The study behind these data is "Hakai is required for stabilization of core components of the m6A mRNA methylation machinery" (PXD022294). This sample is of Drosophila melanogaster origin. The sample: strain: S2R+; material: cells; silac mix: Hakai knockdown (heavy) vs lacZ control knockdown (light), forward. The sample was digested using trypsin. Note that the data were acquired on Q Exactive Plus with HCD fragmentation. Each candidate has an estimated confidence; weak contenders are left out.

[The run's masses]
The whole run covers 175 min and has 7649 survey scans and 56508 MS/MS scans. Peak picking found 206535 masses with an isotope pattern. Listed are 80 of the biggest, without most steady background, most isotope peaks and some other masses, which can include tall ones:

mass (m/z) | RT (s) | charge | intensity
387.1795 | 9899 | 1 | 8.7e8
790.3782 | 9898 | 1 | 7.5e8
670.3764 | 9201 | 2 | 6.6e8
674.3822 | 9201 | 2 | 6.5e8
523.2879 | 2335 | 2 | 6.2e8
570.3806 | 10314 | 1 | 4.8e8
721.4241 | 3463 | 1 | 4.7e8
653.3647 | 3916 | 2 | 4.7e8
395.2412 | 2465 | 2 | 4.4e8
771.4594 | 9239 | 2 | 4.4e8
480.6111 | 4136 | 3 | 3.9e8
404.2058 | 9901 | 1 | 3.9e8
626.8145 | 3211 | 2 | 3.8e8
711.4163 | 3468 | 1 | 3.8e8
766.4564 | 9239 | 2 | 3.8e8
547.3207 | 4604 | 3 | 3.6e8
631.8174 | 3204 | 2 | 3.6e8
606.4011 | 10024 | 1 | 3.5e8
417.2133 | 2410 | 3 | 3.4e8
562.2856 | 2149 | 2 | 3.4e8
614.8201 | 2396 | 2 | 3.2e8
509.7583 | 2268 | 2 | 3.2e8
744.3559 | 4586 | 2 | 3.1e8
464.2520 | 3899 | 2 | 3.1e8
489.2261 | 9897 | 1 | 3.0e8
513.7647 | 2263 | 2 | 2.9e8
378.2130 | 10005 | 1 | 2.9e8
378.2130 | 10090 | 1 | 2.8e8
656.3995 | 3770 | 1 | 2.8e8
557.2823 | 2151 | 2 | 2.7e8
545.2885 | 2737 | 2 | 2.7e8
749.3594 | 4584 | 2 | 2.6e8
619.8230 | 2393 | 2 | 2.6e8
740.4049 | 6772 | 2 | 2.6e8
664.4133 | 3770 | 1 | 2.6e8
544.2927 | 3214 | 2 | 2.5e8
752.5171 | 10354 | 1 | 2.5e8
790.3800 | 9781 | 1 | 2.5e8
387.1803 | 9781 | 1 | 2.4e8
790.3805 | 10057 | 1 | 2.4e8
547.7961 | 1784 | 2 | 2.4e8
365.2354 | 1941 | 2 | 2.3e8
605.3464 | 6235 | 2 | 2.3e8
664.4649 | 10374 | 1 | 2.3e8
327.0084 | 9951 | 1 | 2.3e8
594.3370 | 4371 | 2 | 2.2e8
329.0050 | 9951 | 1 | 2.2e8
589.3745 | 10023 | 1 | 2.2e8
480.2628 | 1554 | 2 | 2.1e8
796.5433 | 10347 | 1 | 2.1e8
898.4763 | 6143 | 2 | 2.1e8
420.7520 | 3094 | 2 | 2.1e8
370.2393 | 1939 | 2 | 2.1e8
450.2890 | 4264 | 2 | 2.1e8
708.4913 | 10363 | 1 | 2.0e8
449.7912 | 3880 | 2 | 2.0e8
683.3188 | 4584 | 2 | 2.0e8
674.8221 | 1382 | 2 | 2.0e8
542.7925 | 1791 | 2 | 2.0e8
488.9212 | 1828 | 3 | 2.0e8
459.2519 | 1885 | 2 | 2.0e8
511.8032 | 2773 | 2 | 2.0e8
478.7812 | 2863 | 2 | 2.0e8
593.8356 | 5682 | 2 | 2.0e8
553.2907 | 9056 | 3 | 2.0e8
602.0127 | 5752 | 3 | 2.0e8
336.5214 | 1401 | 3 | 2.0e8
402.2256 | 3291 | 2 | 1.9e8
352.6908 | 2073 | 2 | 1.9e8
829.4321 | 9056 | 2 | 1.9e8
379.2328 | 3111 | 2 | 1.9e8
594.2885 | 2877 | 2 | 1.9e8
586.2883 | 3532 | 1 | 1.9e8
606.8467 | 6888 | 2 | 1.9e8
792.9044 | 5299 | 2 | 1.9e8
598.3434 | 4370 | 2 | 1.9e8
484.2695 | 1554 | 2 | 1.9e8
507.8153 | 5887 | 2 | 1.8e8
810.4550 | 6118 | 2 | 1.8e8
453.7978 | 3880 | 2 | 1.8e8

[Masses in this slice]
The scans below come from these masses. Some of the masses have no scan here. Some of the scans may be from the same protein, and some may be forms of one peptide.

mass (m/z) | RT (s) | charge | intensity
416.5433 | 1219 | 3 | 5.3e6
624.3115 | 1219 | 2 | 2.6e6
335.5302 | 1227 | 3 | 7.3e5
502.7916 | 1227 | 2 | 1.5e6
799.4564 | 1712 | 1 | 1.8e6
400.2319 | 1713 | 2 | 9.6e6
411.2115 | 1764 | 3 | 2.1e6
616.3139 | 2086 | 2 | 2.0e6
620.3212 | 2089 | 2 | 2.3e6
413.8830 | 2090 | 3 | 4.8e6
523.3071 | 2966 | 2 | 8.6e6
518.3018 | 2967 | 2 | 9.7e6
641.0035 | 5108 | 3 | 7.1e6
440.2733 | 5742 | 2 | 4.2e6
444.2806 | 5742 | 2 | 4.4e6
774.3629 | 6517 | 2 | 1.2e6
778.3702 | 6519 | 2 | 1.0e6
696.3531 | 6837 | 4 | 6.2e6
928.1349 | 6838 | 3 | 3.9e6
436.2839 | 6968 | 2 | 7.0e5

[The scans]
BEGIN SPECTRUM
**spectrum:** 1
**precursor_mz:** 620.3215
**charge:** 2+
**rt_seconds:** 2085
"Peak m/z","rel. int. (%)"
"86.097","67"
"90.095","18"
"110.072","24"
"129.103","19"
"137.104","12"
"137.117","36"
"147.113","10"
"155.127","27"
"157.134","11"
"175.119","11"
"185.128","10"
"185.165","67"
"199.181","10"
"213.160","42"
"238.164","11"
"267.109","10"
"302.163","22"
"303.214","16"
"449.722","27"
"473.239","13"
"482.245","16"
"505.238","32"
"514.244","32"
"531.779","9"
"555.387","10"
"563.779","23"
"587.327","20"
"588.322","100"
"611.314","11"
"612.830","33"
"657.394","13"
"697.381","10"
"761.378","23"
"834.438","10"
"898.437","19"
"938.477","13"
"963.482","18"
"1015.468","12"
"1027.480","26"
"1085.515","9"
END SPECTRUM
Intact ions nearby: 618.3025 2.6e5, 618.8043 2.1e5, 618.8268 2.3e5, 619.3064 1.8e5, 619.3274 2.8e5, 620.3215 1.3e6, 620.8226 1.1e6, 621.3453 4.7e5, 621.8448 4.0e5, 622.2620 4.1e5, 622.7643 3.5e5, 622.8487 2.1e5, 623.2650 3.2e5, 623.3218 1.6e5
Matched peaks: 155.13 (y1 +K[Label:13C(6)15N(2)]); 302.16 (y2 +M[Oxidation]); 761.38 (y6); 898.44 (y7 +H); 449.72 (y7^2+); 1027.48 (y8 +E); 514.24 (y8^2+); 563.78 (y9^2+ +V); 213.16 (b2 +LV); 938.48 (b8); 1085.52 (b9 +M[Oxidation]); 137.12 (y1-H2O); 238.16 (y2-CH4SO); 697.38 (y6-CH4SO); 834.44 (y7-CH4SO); 963.48 (y8-CH4SO); 482.25 (y8-CH4SO^2+); 505.24 (y8-H2O^2+); 531.78 (y9-CH4SO^2+); 185.17 (a2); 588.32 (p-CH4SO^2+); 611.31 (p-H2O^2+); 267.11 (int. EH); 86.10 (imm. L/I); 110.07 (imm. H)
Candidates, best first:
* LVEHNMTLM[Oxidation]K[Label:13C(6)15N(2)] [almost certain, 99%]
Protein: Proline dehydrogenase 1, mitochondrial (slgA, Q04499)

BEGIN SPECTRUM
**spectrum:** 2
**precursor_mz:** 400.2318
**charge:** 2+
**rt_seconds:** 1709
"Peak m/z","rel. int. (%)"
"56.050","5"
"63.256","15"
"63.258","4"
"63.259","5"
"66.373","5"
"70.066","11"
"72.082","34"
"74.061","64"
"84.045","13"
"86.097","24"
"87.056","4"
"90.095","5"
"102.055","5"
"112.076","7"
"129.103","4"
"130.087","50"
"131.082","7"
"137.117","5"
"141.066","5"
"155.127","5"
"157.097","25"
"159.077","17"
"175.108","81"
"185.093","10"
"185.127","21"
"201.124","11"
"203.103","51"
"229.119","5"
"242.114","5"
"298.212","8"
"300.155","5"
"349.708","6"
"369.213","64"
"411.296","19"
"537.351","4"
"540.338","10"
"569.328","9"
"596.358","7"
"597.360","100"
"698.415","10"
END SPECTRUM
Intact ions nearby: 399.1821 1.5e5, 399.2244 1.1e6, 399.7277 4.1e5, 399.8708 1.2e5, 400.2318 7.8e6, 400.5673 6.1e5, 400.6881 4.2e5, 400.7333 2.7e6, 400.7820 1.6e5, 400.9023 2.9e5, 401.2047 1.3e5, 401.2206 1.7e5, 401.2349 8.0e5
Matched peaks: 185.13 (y1 +R[Label:13C(6)15N(4)]); 298.21 (y2 +I); 411.30 (y3 +L); 540.34 (y4 +E); 597.36 (y5 +G); 698.42 (y6 +T); 349.71 (y6^2+); 203.10 (b2 +TT); 185.09 (b2-H2O); 242.11 (b3-H2O); 74.06 (a1); 175.11 (a2); 131.08 (int. TG-CO); 141.07 (int. TG-H2O); 159.08 (int. TG); 300.16 (int. GEL); 84.05 (imm. E-H2O); 86.10 (imm. L/I); 102.06 (imm. E)
Candidates, best first:
* TTGELIR[Label:13C(6)15N(4)] [almost certain, 99%]
Protein: Proline dehydrogenase 1, mitochondrial (slgA, Q04499)

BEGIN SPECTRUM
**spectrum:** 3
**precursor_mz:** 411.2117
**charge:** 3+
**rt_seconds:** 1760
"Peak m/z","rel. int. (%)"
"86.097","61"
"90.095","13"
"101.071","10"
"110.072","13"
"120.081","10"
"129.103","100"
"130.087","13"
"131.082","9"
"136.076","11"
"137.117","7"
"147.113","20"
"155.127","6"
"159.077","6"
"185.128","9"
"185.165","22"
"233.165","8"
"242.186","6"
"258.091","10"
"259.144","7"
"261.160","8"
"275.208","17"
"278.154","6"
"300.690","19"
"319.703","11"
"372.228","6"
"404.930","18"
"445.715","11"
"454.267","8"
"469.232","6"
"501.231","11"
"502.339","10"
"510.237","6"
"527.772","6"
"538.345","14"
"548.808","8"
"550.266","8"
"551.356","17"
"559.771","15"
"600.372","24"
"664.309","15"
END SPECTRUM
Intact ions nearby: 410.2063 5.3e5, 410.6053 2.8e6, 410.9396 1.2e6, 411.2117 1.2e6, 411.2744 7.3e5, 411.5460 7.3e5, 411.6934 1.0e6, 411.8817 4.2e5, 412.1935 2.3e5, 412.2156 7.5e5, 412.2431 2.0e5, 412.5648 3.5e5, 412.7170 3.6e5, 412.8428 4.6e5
Compared with scan 1, this peptide measures about 8.02 Da lighter. Shifted by that mass, divided by the ion's charge: that scan's y1 to 147.11, y7^2+ to 445.72, y8^2+ to 510.24, y9^2+ to 559.77.
Matched peaks: 147.11 (y1 +K); 278.15 (y2 +M); 445.72 (y7^2+); 510.24 (y8^2+ +E); 559.77 (y9^2+ +V); 129.10 (y1-H2O); 130.09 (y1-NH3); 501.23 (y8-H2O^2+); 527.77 (y9-CH4SO^2+); 185.17 (a2); 86.10 (imm. L/I); 110.07 (imm. H)
Candidates, best first:
* LVEHNM[Oxidation]TLMK [highly likely, 95%]
Protein: Proline dehydrogenase 1, mitochondrial (slgA, Q04499)

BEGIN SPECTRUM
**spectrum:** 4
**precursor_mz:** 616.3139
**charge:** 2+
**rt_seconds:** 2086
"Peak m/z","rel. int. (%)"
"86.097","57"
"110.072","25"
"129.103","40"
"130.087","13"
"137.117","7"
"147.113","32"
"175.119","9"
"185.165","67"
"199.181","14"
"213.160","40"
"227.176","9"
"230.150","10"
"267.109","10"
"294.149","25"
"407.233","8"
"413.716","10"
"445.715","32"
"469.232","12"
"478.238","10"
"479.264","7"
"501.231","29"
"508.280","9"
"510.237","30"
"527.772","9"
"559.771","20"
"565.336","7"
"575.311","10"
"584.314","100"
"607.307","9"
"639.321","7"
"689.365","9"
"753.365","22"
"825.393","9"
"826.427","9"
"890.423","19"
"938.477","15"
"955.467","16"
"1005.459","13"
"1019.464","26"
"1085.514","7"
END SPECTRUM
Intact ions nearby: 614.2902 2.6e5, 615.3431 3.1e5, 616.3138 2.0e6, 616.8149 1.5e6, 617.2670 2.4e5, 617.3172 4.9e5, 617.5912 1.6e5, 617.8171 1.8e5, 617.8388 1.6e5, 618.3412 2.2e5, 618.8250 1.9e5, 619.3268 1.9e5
The same neutral mass as scan 3, at another charge, but 5 min later. A modification may sit on another residue here, which would move the fragments between the two sites. Shared peaks include that scan's y1, y7^2+, y8^2+ and y9^2+.
Matched peaks: 147.11 (y1 +K); 294.15 (y2 +M[Oxidation]); 407.23 (y3 +L); 508.28 (y4 +T); 639.32 (y5 +M); 753.37 (y6 +N); 890.42 (y7 +H); 445.72 (y7^2+); 1019.46 (y8 +E); 510.24 (y8^2+); 559.77 (y9^2+ +V); 213.16 (b2 +LV); 479.26 (b4 +EH); 825.39 (b7 +NMT); 938.48 (b8 +L); 1085.51 (b9 +M[Oxidation]); 129.10 (y1-H2O); 130.09 (y1-NH3); 230.15 (y2-CH4SO); 689.37 (y6-CH4SO); 826.43 (y7-CH4SO); 413.72 (y7-CH4SO^2+); 955.47 (y8-CH4SO); 478.24 (y8-CH4SO^2+); 501.23 (y8-H2O^2+); 527.77 (y9-CH4SO^2+); 185.17 (a2); 584.31 (p-CH4SO^2+); 607.31 (p-H2O^2+); 267.11 (int. EH); 86.10 (imm. L/I); 110.07 (imm. H)
Candidates, best first:
* LVEHNMTLM[Oxidation]K [almost certain, 99%]
Protein: Proline dehydrogenase 1, mitochondrial (slgA, Q04499)

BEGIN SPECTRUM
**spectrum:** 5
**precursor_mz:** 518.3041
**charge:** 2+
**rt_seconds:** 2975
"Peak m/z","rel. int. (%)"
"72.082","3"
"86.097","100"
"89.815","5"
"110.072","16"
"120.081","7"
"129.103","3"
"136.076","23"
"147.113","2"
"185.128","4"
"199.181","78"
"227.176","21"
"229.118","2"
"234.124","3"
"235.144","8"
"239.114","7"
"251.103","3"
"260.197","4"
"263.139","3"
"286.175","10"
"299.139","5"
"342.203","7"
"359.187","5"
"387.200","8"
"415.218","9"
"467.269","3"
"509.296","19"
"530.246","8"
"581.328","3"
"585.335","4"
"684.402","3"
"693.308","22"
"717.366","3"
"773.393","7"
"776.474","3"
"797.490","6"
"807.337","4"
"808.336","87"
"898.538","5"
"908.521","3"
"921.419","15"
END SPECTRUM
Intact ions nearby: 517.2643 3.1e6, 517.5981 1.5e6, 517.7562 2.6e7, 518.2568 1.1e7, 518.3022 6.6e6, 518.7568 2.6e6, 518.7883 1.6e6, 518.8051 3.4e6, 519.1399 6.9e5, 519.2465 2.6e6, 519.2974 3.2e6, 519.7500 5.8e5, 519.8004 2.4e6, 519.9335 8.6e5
Matched peaks: 585.34 (y5); 684.40 (y6 +V); 797.49 (y7 +I); 898.54 (y8 +T); 239.11 (b2 +HT); 509.30 (p-H2O^2+); 72.08 (imm. V); 86.10 (imm. L/I); 110.07 (imm. H)
Candidates, best first:
* HTIVPALER [almost certain, 98%]
Protein: Proline dehydrogenase 1, mitochondrial (slgA, Q04499)

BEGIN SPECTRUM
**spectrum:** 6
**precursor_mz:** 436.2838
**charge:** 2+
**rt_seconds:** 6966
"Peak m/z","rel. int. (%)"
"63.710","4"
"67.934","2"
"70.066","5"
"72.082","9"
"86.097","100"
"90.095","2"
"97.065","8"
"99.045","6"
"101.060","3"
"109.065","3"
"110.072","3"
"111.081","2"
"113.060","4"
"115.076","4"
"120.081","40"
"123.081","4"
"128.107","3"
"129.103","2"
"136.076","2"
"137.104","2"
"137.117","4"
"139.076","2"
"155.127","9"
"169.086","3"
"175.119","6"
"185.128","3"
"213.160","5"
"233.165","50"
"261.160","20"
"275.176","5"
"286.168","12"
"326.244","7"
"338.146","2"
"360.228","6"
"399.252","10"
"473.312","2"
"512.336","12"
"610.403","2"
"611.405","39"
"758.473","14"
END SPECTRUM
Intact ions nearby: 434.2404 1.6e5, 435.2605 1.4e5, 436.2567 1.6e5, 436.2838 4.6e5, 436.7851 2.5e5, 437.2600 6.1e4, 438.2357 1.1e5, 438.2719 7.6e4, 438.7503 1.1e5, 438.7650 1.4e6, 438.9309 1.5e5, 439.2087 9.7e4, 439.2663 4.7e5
Matched peaks: 155.13 (y1 +K[Label:13C(6)15N(2)]); 286.17 (y2 +M); 399.25 (y3 +L); 512.34 (y4 +L); 611.41 (y5 +V); 758.47 (y6 +F); 261.16 (b2 +LF); 360.23 (b3 +V); 473.31 (b4 +L); 137.12 (y1-H2O); 233.17 (a2); 213.16 (int. VL); 326.24 (int. VLL); 72.08 (imm. V); 86.10 (imm. L/I); 120.08 (imm. F)
Candidates, best first:
* LFVLLMK[Label:13C(6)15N(2)] [almost certain, 99%]
Protein: Proline dehydrogenase 1, mitochondrial (slgA, Q04499)

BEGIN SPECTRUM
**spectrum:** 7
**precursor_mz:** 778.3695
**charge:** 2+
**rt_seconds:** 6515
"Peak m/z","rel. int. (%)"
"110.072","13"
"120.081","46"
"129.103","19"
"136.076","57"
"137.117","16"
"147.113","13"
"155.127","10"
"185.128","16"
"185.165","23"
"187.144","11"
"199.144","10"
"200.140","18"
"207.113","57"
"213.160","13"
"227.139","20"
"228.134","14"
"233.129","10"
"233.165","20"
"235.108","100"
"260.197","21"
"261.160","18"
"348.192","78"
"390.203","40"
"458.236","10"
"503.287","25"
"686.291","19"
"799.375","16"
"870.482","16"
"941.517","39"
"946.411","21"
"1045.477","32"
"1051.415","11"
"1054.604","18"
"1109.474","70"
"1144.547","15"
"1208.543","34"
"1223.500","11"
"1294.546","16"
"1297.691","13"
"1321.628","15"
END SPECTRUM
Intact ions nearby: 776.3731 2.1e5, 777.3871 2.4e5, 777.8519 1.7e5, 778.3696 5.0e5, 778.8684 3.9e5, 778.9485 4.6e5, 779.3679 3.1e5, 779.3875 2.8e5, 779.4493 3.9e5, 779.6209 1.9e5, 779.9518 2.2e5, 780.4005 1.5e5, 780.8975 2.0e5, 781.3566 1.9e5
Matched peaks: 155.13 (y1 +K[Label:13C(6)15N(2)]); 458.24 (y4 +SSE); 686.29 (y5 +C[Nethylmaleimide]); 799.38 (y6 +I); 946.41 (y7 +M[Oxidation]); 1109.47 (y8 +Y); 1208.54 (y9 +V); 1321.63 (y10 +L); 235.11 (b2 +AY); 348.19 (b3 +L); 137.12 (y1-H2O); 1045.48 (y8-CH4SO); 1144.55 (y9-CH4SO); 207.11 (a2); 185.17 (int. LV-CO); 213.16 (int. LV); 136.08 (imm. Y)
Candidates, best first:
* AYLVYM[Oxidation]IC[Nethylmaleimide]SSEK[Label:13C(6)15N(2)] [almost certain, 99%]
Protein: Proline dehydrogenase 1, mitochondrial (slgA, Q04499)

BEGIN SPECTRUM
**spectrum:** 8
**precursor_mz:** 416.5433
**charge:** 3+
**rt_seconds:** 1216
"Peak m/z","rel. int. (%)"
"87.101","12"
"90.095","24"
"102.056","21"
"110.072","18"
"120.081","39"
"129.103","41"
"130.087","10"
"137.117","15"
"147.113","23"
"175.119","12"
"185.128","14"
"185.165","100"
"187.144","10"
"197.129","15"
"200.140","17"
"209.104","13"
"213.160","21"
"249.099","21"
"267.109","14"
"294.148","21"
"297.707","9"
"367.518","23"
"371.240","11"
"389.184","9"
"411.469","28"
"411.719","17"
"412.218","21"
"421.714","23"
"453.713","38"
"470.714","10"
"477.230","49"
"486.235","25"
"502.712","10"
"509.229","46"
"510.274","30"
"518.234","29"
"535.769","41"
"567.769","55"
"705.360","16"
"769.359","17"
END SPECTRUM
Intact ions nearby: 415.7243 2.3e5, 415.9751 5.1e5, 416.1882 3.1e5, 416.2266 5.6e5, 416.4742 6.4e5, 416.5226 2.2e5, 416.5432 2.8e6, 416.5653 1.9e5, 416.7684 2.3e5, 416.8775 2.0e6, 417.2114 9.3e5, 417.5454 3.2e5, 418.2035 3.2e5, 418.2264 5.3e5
Compared with scan 3, this peptide measures about 15.99 Da heavier. Shared peaks include that scan's y1. Shifted by that mass, divided by the ion's charge: that scan's y2 to 294.15, y7^2+ to 453.71, y8^2+ to 518.23, y9^2+ to 567.77.
Matched peaks: 147.11 (y1 +K); 294.15 (y2 +M[Oxidation]); 769.36 (y6); 453.71 (y7^2+ +H); 518.23 (y8^2+ +E); 567.77 (y9^2+ +V); 213.16 (b2 +LV); 129.10 (y1-H2O); 130.09 (y1-NH3); 705.36 (y6-CH4SO); 421.71 (y7-CH4SO^2+); 486.24 (y8-CH4SO^2+); 509.23 (y8-H2O^2+); 535.77 (y9-CH4SO^2+); 185.17 (a2); 102.06 (imm. E); 110.07 (imm. H)
Candidates, best first:
* LVEHNM[Oxidation]TLM[Oxidation]K [almost certain, 99%]
Protein: Proline dehydrogenase 1, mitochondrial (slgA, Q04499)

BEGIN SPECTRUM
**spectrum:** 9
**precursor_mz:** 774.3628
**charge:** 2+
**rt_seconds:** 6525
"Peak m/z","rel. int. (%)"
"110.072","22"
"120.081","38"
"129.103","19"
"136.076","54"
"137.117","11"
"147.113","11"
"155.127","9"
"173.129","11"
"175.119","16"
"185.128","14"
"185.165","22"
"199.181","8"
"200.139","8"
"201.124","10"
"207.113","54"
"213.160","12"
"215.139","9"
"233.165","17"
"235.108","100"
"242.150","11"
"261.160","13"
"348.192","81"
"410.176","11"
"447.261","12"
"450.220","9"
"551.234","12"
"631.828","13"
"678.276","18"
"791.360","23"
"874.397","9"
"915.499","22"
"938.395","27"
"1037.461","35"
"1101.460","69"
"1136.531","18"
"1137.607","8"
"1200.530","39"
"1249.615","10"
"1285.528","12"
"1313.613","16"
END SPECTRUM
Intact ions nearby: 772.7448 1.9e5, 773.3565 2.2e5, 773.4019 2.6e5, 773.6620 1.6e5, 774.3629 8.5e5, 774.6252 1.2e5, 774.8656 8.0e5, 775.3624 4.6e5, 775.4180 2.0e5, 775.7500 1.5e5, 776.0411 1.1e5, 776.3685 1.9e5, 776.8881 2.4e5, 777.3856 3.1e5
Relative to scan 7, this peptide measures about 8.01 Da lighter. Shared peaks include scan 7's b2 and b3. Moved by the same mass: that scan's y1 to 147.11, y4 to 450.22, y5 to 678.28, y6 to 791.36, y7 to 938.40.
Matched peaks: 147.11 (y1 +K); 450.22 (y4 +SSE); 678.28 (y5 +C[Nethylmaleimide]); 791.36 (y6 +I); 938.40 (y7 +M[Oxidation]); 1101.46 (y8 +Y); 551.23 (y8^2+); 1200.53 (y9 +V); 1313.61 (y10 +L); 235.11 (b2 +AY); 348.19 (b3 +L); 447.26 (b4 +V); 129.10 (y1-H2O); 874.40 (y7-CH4SO); 1037.46 (y8-CH4SO); 1136.53 (y9-CH4SO); 1249.62 (y10-CH4SO); 207.11 (a2); 185.17 (int. LV-CO); 213.16 (int. LV); 410.18 (int. VYM[Oxidation]); 136.08 (imm. Y)
Candidates, best first:
* AYLVYM[Oxidation]IC[Nethylmaleimide]SSEK [almost certain, 99%]
Protein: Proline dehydrogenase 1, mitochondrial (slgA, Q04499)

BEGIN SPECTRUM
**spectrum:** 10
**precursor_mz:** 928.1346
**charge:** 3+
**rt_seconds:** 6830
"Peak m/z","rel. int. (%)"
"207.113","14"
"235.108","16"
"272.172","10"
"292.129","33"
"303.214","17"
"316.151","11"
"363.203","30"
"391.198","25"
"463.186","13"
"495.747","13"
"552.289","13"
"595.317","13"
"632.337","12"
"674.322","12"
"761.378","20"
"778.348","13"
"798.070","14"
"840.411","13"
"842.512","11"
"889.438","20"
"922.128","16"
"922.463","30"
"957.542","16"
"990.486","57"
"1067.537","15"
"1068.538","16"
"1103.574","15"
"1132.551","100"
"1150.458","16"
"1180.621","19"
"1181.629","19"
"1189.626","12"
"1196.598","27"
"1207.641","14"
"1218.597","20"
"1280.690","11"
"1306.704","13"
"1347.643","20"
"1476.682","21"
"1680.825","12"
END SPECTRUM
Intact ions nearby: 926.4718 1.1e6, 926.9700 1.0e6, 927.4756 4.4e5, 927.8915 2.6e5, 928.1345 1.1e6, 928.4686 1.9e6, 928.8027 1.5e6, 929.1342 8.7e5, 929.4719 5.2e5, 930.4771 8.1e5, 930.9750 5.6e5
Matched peaks: 303.21 (y2 +KR); 632.34 (y5 +EAE); 761.38 (y6 +E); 889.44 (y7 +Q); 990.49 (y8 +T); 495.75 (y8^2+); 1103.57 (y9 +I); 552.29 (y9^2+); 1218.60 (y10 +D); 1347.64 (y11 +E); 674.32 (y11^2+); 1476.68 (y12 +E); 1132.55 (y19^2+); 1196.60 (y20^2+ +K); 235.11 (b2 +SF); 292.13 (b3 +G); 391.20 (b4 +V); 842.51 (b8); 957.54 (b9 +D); 1207.64 (b11 +YS); 1306.70 (b12 +V); 840.41 (b15^2+ +EED); 1189.63 (b11-H2O); 595.32 (b11-H2O^2+); 207.11 (a2); 363.20 (a4); 922.13 (p-H2O^3+); 922.46 (p-NH3^3+); 316.15 (int. SVE)
Candidates, best first:
* SFGVKPILDYSVEEDITQEEAEKR [almost certain, 99%]
Protein: Proline dehydrogenase 1, mitochondrial (slgA, Q04499)

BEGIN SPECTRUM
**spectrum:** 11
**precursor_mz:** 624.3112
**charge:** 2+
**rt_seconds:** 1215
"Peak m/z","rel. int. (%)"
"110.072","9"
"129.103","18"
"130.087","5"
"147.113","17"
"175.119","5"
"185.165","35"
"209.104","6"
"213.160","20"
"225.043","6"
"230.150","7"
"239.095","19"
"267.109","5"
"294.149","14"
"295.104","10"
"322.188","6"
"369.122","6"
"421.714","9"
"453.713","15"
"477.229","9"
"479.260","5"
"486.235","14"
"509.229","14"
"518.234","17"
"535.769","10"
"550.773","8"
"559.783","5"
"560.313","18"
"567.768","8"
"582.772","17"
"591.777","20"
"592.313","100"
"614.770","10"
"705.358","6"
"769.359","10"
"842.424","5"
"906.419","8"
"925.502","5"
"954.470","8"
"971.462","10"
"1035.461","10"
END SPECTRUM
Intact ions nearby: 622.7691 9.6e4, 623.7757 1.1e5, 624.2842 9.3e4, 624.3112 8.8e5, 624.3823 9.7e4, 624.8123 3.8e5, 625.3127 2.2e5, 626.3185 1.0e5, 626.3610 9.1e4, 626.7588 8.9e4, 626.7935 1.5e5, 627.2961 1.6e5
Same neutral mass as scan 8, in a different charge state and at about the same time. Recurring here: scan 8's b2, y1, y2, y6, y7^2+, y8^2+ and y9^2+.
Matched peaks: 147.11 (y1 +K); 294.15 (y2 +M[Oxidation]); 769.36 (y6); 906.42 (y7 +H); 453.71 (y7^2+); 1035.46 (y8 +E); 518.23 (y8^2+); 567.77 (y9^2+ +V); 213.16 (b2 +LV); 479.26 (b4 +EH); 954.47 (b8); 129.10 (y1-H2O); 130.09 (y1-NH3); 230.15 (y2-CH4SO); 705.36 (y6-CH4SO); 842.42 (y7-CH4SO); 421.71 (y7-CH4SO^2+); 971.46 (y8-CH4SO); 486.24 (y8-CH4SO^2+); 509.23 (y8-H2O^2+); 535.77 (y9-CH4SO^2+); 185.17 (a2); 592.31 (p-CH4SO^2+); 110.07 (imm. H)
Candidates, best first:
* LVEHNM[Oxidation]TLM[Oxidation]K [almost certain, 99%]
Protein: Proline dehydrogenase 1, mitochondrial (slgA, Q04499)

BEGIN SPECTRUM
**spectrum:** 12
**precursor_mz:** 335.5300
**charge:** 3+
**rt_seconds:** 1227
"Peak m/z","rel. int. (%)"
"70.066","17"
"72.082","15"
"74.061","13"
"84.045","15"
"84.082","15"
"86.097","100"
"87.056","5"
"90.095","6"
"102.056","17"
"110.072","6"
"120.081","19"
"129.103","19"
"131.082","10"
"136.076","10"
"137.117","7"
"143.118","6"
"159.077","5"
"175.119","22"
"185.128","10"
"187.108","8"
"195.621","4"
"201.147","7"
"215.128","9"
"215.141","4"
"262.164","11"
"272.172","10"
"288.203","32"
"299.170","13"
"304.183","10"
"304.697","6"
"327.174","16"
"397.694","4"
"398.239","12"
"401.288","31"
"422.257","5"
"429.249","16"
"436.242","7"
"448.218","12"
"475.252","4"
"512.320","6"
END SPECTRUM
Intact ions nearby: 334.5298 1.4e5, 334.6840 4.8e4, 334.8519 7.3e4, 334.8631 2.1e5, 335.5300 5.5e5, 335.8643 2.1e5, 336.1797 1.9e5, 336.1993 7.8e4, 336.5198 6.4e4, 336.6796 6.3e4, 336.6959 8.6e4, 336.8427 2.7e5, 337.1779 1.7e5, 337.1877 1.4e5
Matched peaks: 175.12 (y1 +R); 288.20 (y2 +I); 401.29 (y3 +L); 201.15 (y3^2+); 475.25 (b5); 512.32 (y4-H2O); 299.17 (b3-H2O); 74.06 (imm. T); 84.05 (imm. E-H2O); 84.08 (imm. K-NH3); 86.10 (imm. L/I); 102.06 (imm. E)
Candidates, best first:
* SKTTGELIR [almost certain, 98%]
Protein: Proline dehydrogenase 1, mitochondrial (slgA, Q04499)

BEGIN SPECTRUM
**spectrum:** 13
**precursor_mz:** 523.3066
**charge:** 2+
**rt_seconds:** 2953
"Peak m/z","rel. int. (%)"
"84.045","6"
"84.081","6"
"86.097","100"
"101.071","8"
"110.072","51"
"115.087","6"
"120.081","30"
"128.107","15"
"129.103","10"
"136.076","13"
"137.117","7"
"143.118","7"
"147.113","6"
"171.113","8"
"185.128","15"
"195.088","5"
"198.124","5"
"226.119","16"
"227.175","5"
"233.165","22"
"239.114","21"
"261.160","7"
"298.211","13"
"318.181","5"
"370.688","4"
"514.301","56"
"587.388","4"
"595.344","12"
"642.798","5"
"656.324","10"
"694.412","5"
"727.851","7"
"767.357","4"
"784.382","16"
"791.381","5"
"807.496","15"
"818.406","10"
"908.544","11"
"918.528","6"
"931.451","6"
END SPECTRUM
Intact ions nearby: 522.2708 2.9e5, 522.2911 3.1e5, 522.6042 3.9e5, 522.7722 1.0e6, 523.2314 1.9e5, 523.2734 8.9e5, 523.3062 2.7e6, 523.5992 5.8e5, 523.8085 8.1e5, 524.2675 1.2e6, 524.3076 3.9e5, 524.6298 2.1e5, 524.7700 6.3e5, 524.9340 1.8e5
Against scan 5, the neutral mass is about 10.01 Da heavier. Recurring here: that scan's b2. Moved by the same mass: that scan's y5 to 595.34, y6 to 694.41, y7 to 807.50, y8 to 908.54.
Matched peaks: 185.13 (y1 +R[Label:13C(6)15N(4)]); 595.34 (y5); 694.41 (y6 +V); 807.50 (y7 +I); 908.54 (y8 +T); 239.11 (b2 +HT); 514.30 (p-H2O^2+); 84.05 (imm. E-H2O); 86.10 (imm. L/I); 110.07 (imm. H)
Candidates, best first:
* HTIVPALER[Label:13C(6)15N(4)] [almost certain, 99%]
Protein: Proline dehydrogenase 1, mitochondrial (slgA, Q04499)

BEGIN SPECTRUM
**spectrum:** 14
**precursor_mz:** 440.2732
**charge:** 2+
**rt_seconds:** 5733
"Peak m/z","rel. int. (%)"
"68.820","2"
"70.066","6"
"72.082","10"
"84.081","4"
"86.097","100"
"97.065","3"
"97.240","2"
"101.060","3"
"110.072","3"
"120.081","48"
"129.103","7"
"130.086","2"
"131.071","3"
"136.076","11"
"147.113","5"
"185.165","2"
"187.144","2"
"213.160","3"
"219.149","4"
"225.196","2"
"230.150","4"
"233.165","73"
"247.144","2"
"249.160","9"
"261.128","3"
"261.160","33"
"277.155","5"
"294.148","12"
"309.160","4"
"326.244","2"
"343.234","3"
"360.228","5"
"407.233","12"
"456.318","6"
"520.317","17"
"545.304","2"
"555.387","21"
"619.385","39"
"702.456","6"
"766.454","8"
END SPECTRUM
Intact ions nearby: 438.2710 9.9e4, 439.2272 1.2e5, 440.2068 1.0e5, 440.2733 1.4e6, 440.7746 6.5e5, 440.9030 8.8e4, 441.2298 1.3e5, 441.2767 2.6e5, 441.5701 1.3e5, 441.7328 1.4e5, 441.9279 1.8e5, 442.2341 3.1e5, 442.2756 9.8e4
Against scan 6, this peptide measures about 7.98 Da heavier. Recurring here: that scan's b2 and b3. Shifted by that mass: that scan's y2 to 294.15, y3 to 407.23, y4 to 520.32, y5 to 619.39, y6 to 766.45.
Matched peaks: 147.11 (y1 +K); 294.15 (y2 +M[Oxidation]); 407.23 (y3 +L); 520.32 (y4 +L); 619.39 (y5 +V); 766.45 (y6 +F); 261.16 (b2 +LF); 360.23 (b3 +V); 129.10 (y1-H2O); 130.09 (y1-NH3); 230.15 (y2-CH4SO); 343.23 (y3-CH4SO); 456.32 (y4-CH4SO); 555.39 (y5-CH4SO); 702.46 (y6-CH4SO); 233.17 (a2); 185.17 (int. VL-CO); 213.16 (int. VL); 219.15 (int. FV-CO); 247.14 (int. FV); 261.13 (int. LM[Oxidation]); 326.24 (int. VLL); 72.08 (imm. V); 84.08 (imm. K-NH3); 86.10 (imm. L/I); 120.08 (imm. F)
Candidates, best first:
* LFVLLM[Oxidation]K [almost certain, 99%]
Protein: Proline dehydrogenase 1, mitochondrial (slgA, Q04499)

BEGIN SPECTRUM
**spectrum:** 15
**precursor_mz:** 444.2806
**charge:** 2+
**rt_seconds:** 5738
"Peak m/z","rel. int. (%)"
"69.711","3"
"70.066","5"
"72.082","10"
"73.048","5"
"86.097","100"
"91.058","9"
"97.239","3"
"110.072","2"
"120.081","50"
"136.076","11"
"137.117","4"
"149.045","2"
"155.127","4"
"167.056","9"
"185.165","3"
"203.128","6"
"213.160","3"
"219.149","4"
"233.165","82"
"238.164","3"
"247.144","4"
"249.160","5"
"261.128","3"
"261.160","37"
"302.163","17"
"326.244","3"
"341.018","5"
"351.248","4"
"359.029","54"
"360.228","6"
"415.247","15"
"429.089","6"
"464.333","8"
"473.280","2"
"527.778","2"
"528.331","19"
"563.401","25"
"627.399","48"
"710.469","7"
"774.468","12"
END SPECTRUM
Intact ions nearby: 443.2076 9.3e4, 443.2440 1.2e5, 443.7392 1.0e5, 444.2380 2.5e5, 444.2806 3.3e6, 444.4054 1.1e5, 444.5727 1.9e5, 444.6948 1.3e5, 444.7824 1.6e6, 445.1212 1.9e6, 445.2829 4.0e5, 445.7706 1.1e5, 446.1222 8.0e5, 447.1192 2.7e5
Compared with scan 14, this peptide measures about 8.01 Da heavier. Recurring here: scan 14's b2 and b3. Shifted by that mass: scan 14's y1 to 155.13, y2 to 302.16, y3 to 415.25, y4 to 528.33, y5 to 627.40.
Matched peaks: 155.13 (y1 +K[Label:13C(6)15N(2)]); 302.16 (y2 +M[Oxidation]); 415.25 (y3 +L); 528.33 (y4 +L); 627.40 (y5 +V); 774.47 (y6 +F); 261.16 (b2 +LF); 360.23 (b3 +V); 137.12 (y1-H2O); 238.16 (y2-CH4SO); 351.25 (y3-CH4SO); 464.33 (y4-CH4SO); 563.40 (y5-CH4SO); 710.47 (y6-CH4SO); 233.17 (a2); 185.17 (int. VL-CO); 213.16 (int. VL); 219.15 (int. FV-CO); 247.14 (int. FV); 261.13 (int. LM[Oxidation]); 326.24 (int. VLL); 473.28 (int. VLLM[Oxidation]); 72.08 (imm. V); 86.10 (imm. L/I); 120.08 (imm. F)
Candidates, best first:
* LFVLLM[Oxidation]K[Label:13C(6)15N(2)] [almost certain, 99%]
Protein: Proline dehydrogenase 1, mitochondrial (slgA, Q04499)

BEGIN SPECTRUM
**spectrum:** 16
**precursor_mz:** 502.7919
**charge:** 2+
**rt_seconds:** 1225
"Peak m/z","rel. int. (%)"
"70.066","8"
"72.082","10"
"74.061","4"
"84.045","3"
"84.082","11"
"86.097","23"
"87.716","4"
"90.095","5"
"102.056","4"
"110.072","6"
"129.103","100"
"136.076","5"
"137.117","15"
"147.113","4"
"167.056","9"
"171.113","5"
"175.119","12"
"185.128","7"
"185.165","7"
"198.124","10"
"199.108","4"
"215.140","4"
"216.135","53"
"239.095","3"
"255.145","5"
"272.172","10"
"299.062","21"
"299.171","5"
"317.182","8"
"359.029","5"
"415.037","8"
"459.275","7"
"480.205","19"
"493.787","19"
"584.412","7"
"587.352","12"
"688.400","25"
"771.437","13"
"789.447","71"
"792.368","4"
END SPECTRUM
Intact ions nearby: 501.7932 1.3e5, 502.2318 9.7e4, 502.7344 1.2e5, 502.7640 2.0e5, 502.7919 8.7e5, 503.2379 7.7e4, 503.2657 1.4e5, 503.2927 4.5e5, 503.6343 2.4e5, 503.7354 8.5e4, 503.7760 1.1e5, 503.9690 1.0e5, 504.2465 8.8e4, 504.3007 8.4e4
Matched peaks: 175.12 (y1 +R); 587.35 (y5); 688.40 (y6 +T); 789.45 (y7 +T); 459.28 (y8^2+ +K); 216.14 (b2 +SK); 317.18 (b3 +T); 771.44 (y7-H2O); 198.12 (b2-H2O); 199.11 (b2-NH3); 299.17 (b3-H2O); 493.79 (p-H2O^2+); 74.06 (imm. T); 84.05 (imm. E-H2O); 84.08 (imm. K-NH3); 86.10 (imm. L/I); 102.06 (imm. E)
Candidates, best first:
* SKTTGELIR [almost certain, 99%]
Protein: Proline dehydrogenase 1, mitochondrial (slgA, Q04499)

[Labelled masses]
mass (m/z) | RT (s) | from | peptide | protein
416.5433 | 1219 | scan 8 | LVEHNM[Oxidation]TLM[Oxidation]K | slgA
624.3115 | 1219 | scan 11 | LVEHNM[Oxidation]TLM[Oxidation]K | slgA
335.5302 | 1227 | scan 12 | SKTTGELIR | slgA
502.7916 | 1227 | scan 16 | SKTTGELIR | slgA
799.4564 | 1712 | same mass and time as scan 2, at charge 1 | TTGELIR[Label:13C(6)15N(4)] | slgA
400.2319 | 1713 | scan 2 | TTGELIR[Label:13C(6)15N(4)] | slgA
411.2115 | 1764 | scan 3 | LVEHNM[Oxidation]TLMK | slgA
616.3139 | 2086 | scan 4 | LVEHNMTLM[Oxidation]K | slgA
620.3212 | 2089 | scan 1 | LVEHNMTLM[Oxidation]K[Label:13C(6)15N(2)] | slgA
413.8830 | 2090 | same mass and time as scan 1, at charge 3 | LVEHNMTLM[Oxidation]K[Label:13C(6)15N(2)] | slgA
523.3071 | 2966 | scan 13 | HTIVPALER[Label:13C(6)15N(4)] | slgA
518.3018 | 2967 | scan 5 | HTIVPALER | slgA
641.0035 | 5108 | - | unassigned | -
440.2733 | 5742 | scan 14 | LFVLLM[Oxidation]K | slgA
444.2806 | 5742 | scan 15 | LFVLLM[Oxidation]K[Label:13C(6)15N(2)] | slgA
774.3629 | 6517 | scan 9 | AYLVYM[Oxidation]IC[Nethylmaleimide]SSEK | slgA
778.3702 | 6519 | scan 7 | AYLVYM[Oxidation]IC[Nethylmaleimide]SSEK[Label:13C(6)15N(2)] | slgA
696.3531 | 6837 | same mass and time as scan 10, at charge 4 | SFGVKPILDYSVEEDITQEEAEKR | slgA
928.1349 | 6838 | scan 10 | SFGVKPILDYSVEEDITQEEAEKR | slgA
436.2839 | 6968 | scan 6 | LFVLLMK[Label:13C(6)15N(2)] | slgA

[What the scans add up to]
- Scans 1, 2, 3, 4, 5, 6, 7, 8, 9, 10, 11, 12, 13, 14, 15 and 16: 7 peptides of Proline dehydrogenase 1, mitochondrial (slgA, Q04499). These scans cover residues 127-157, 167-173, 187-195 and 198-221 of its 681 residues.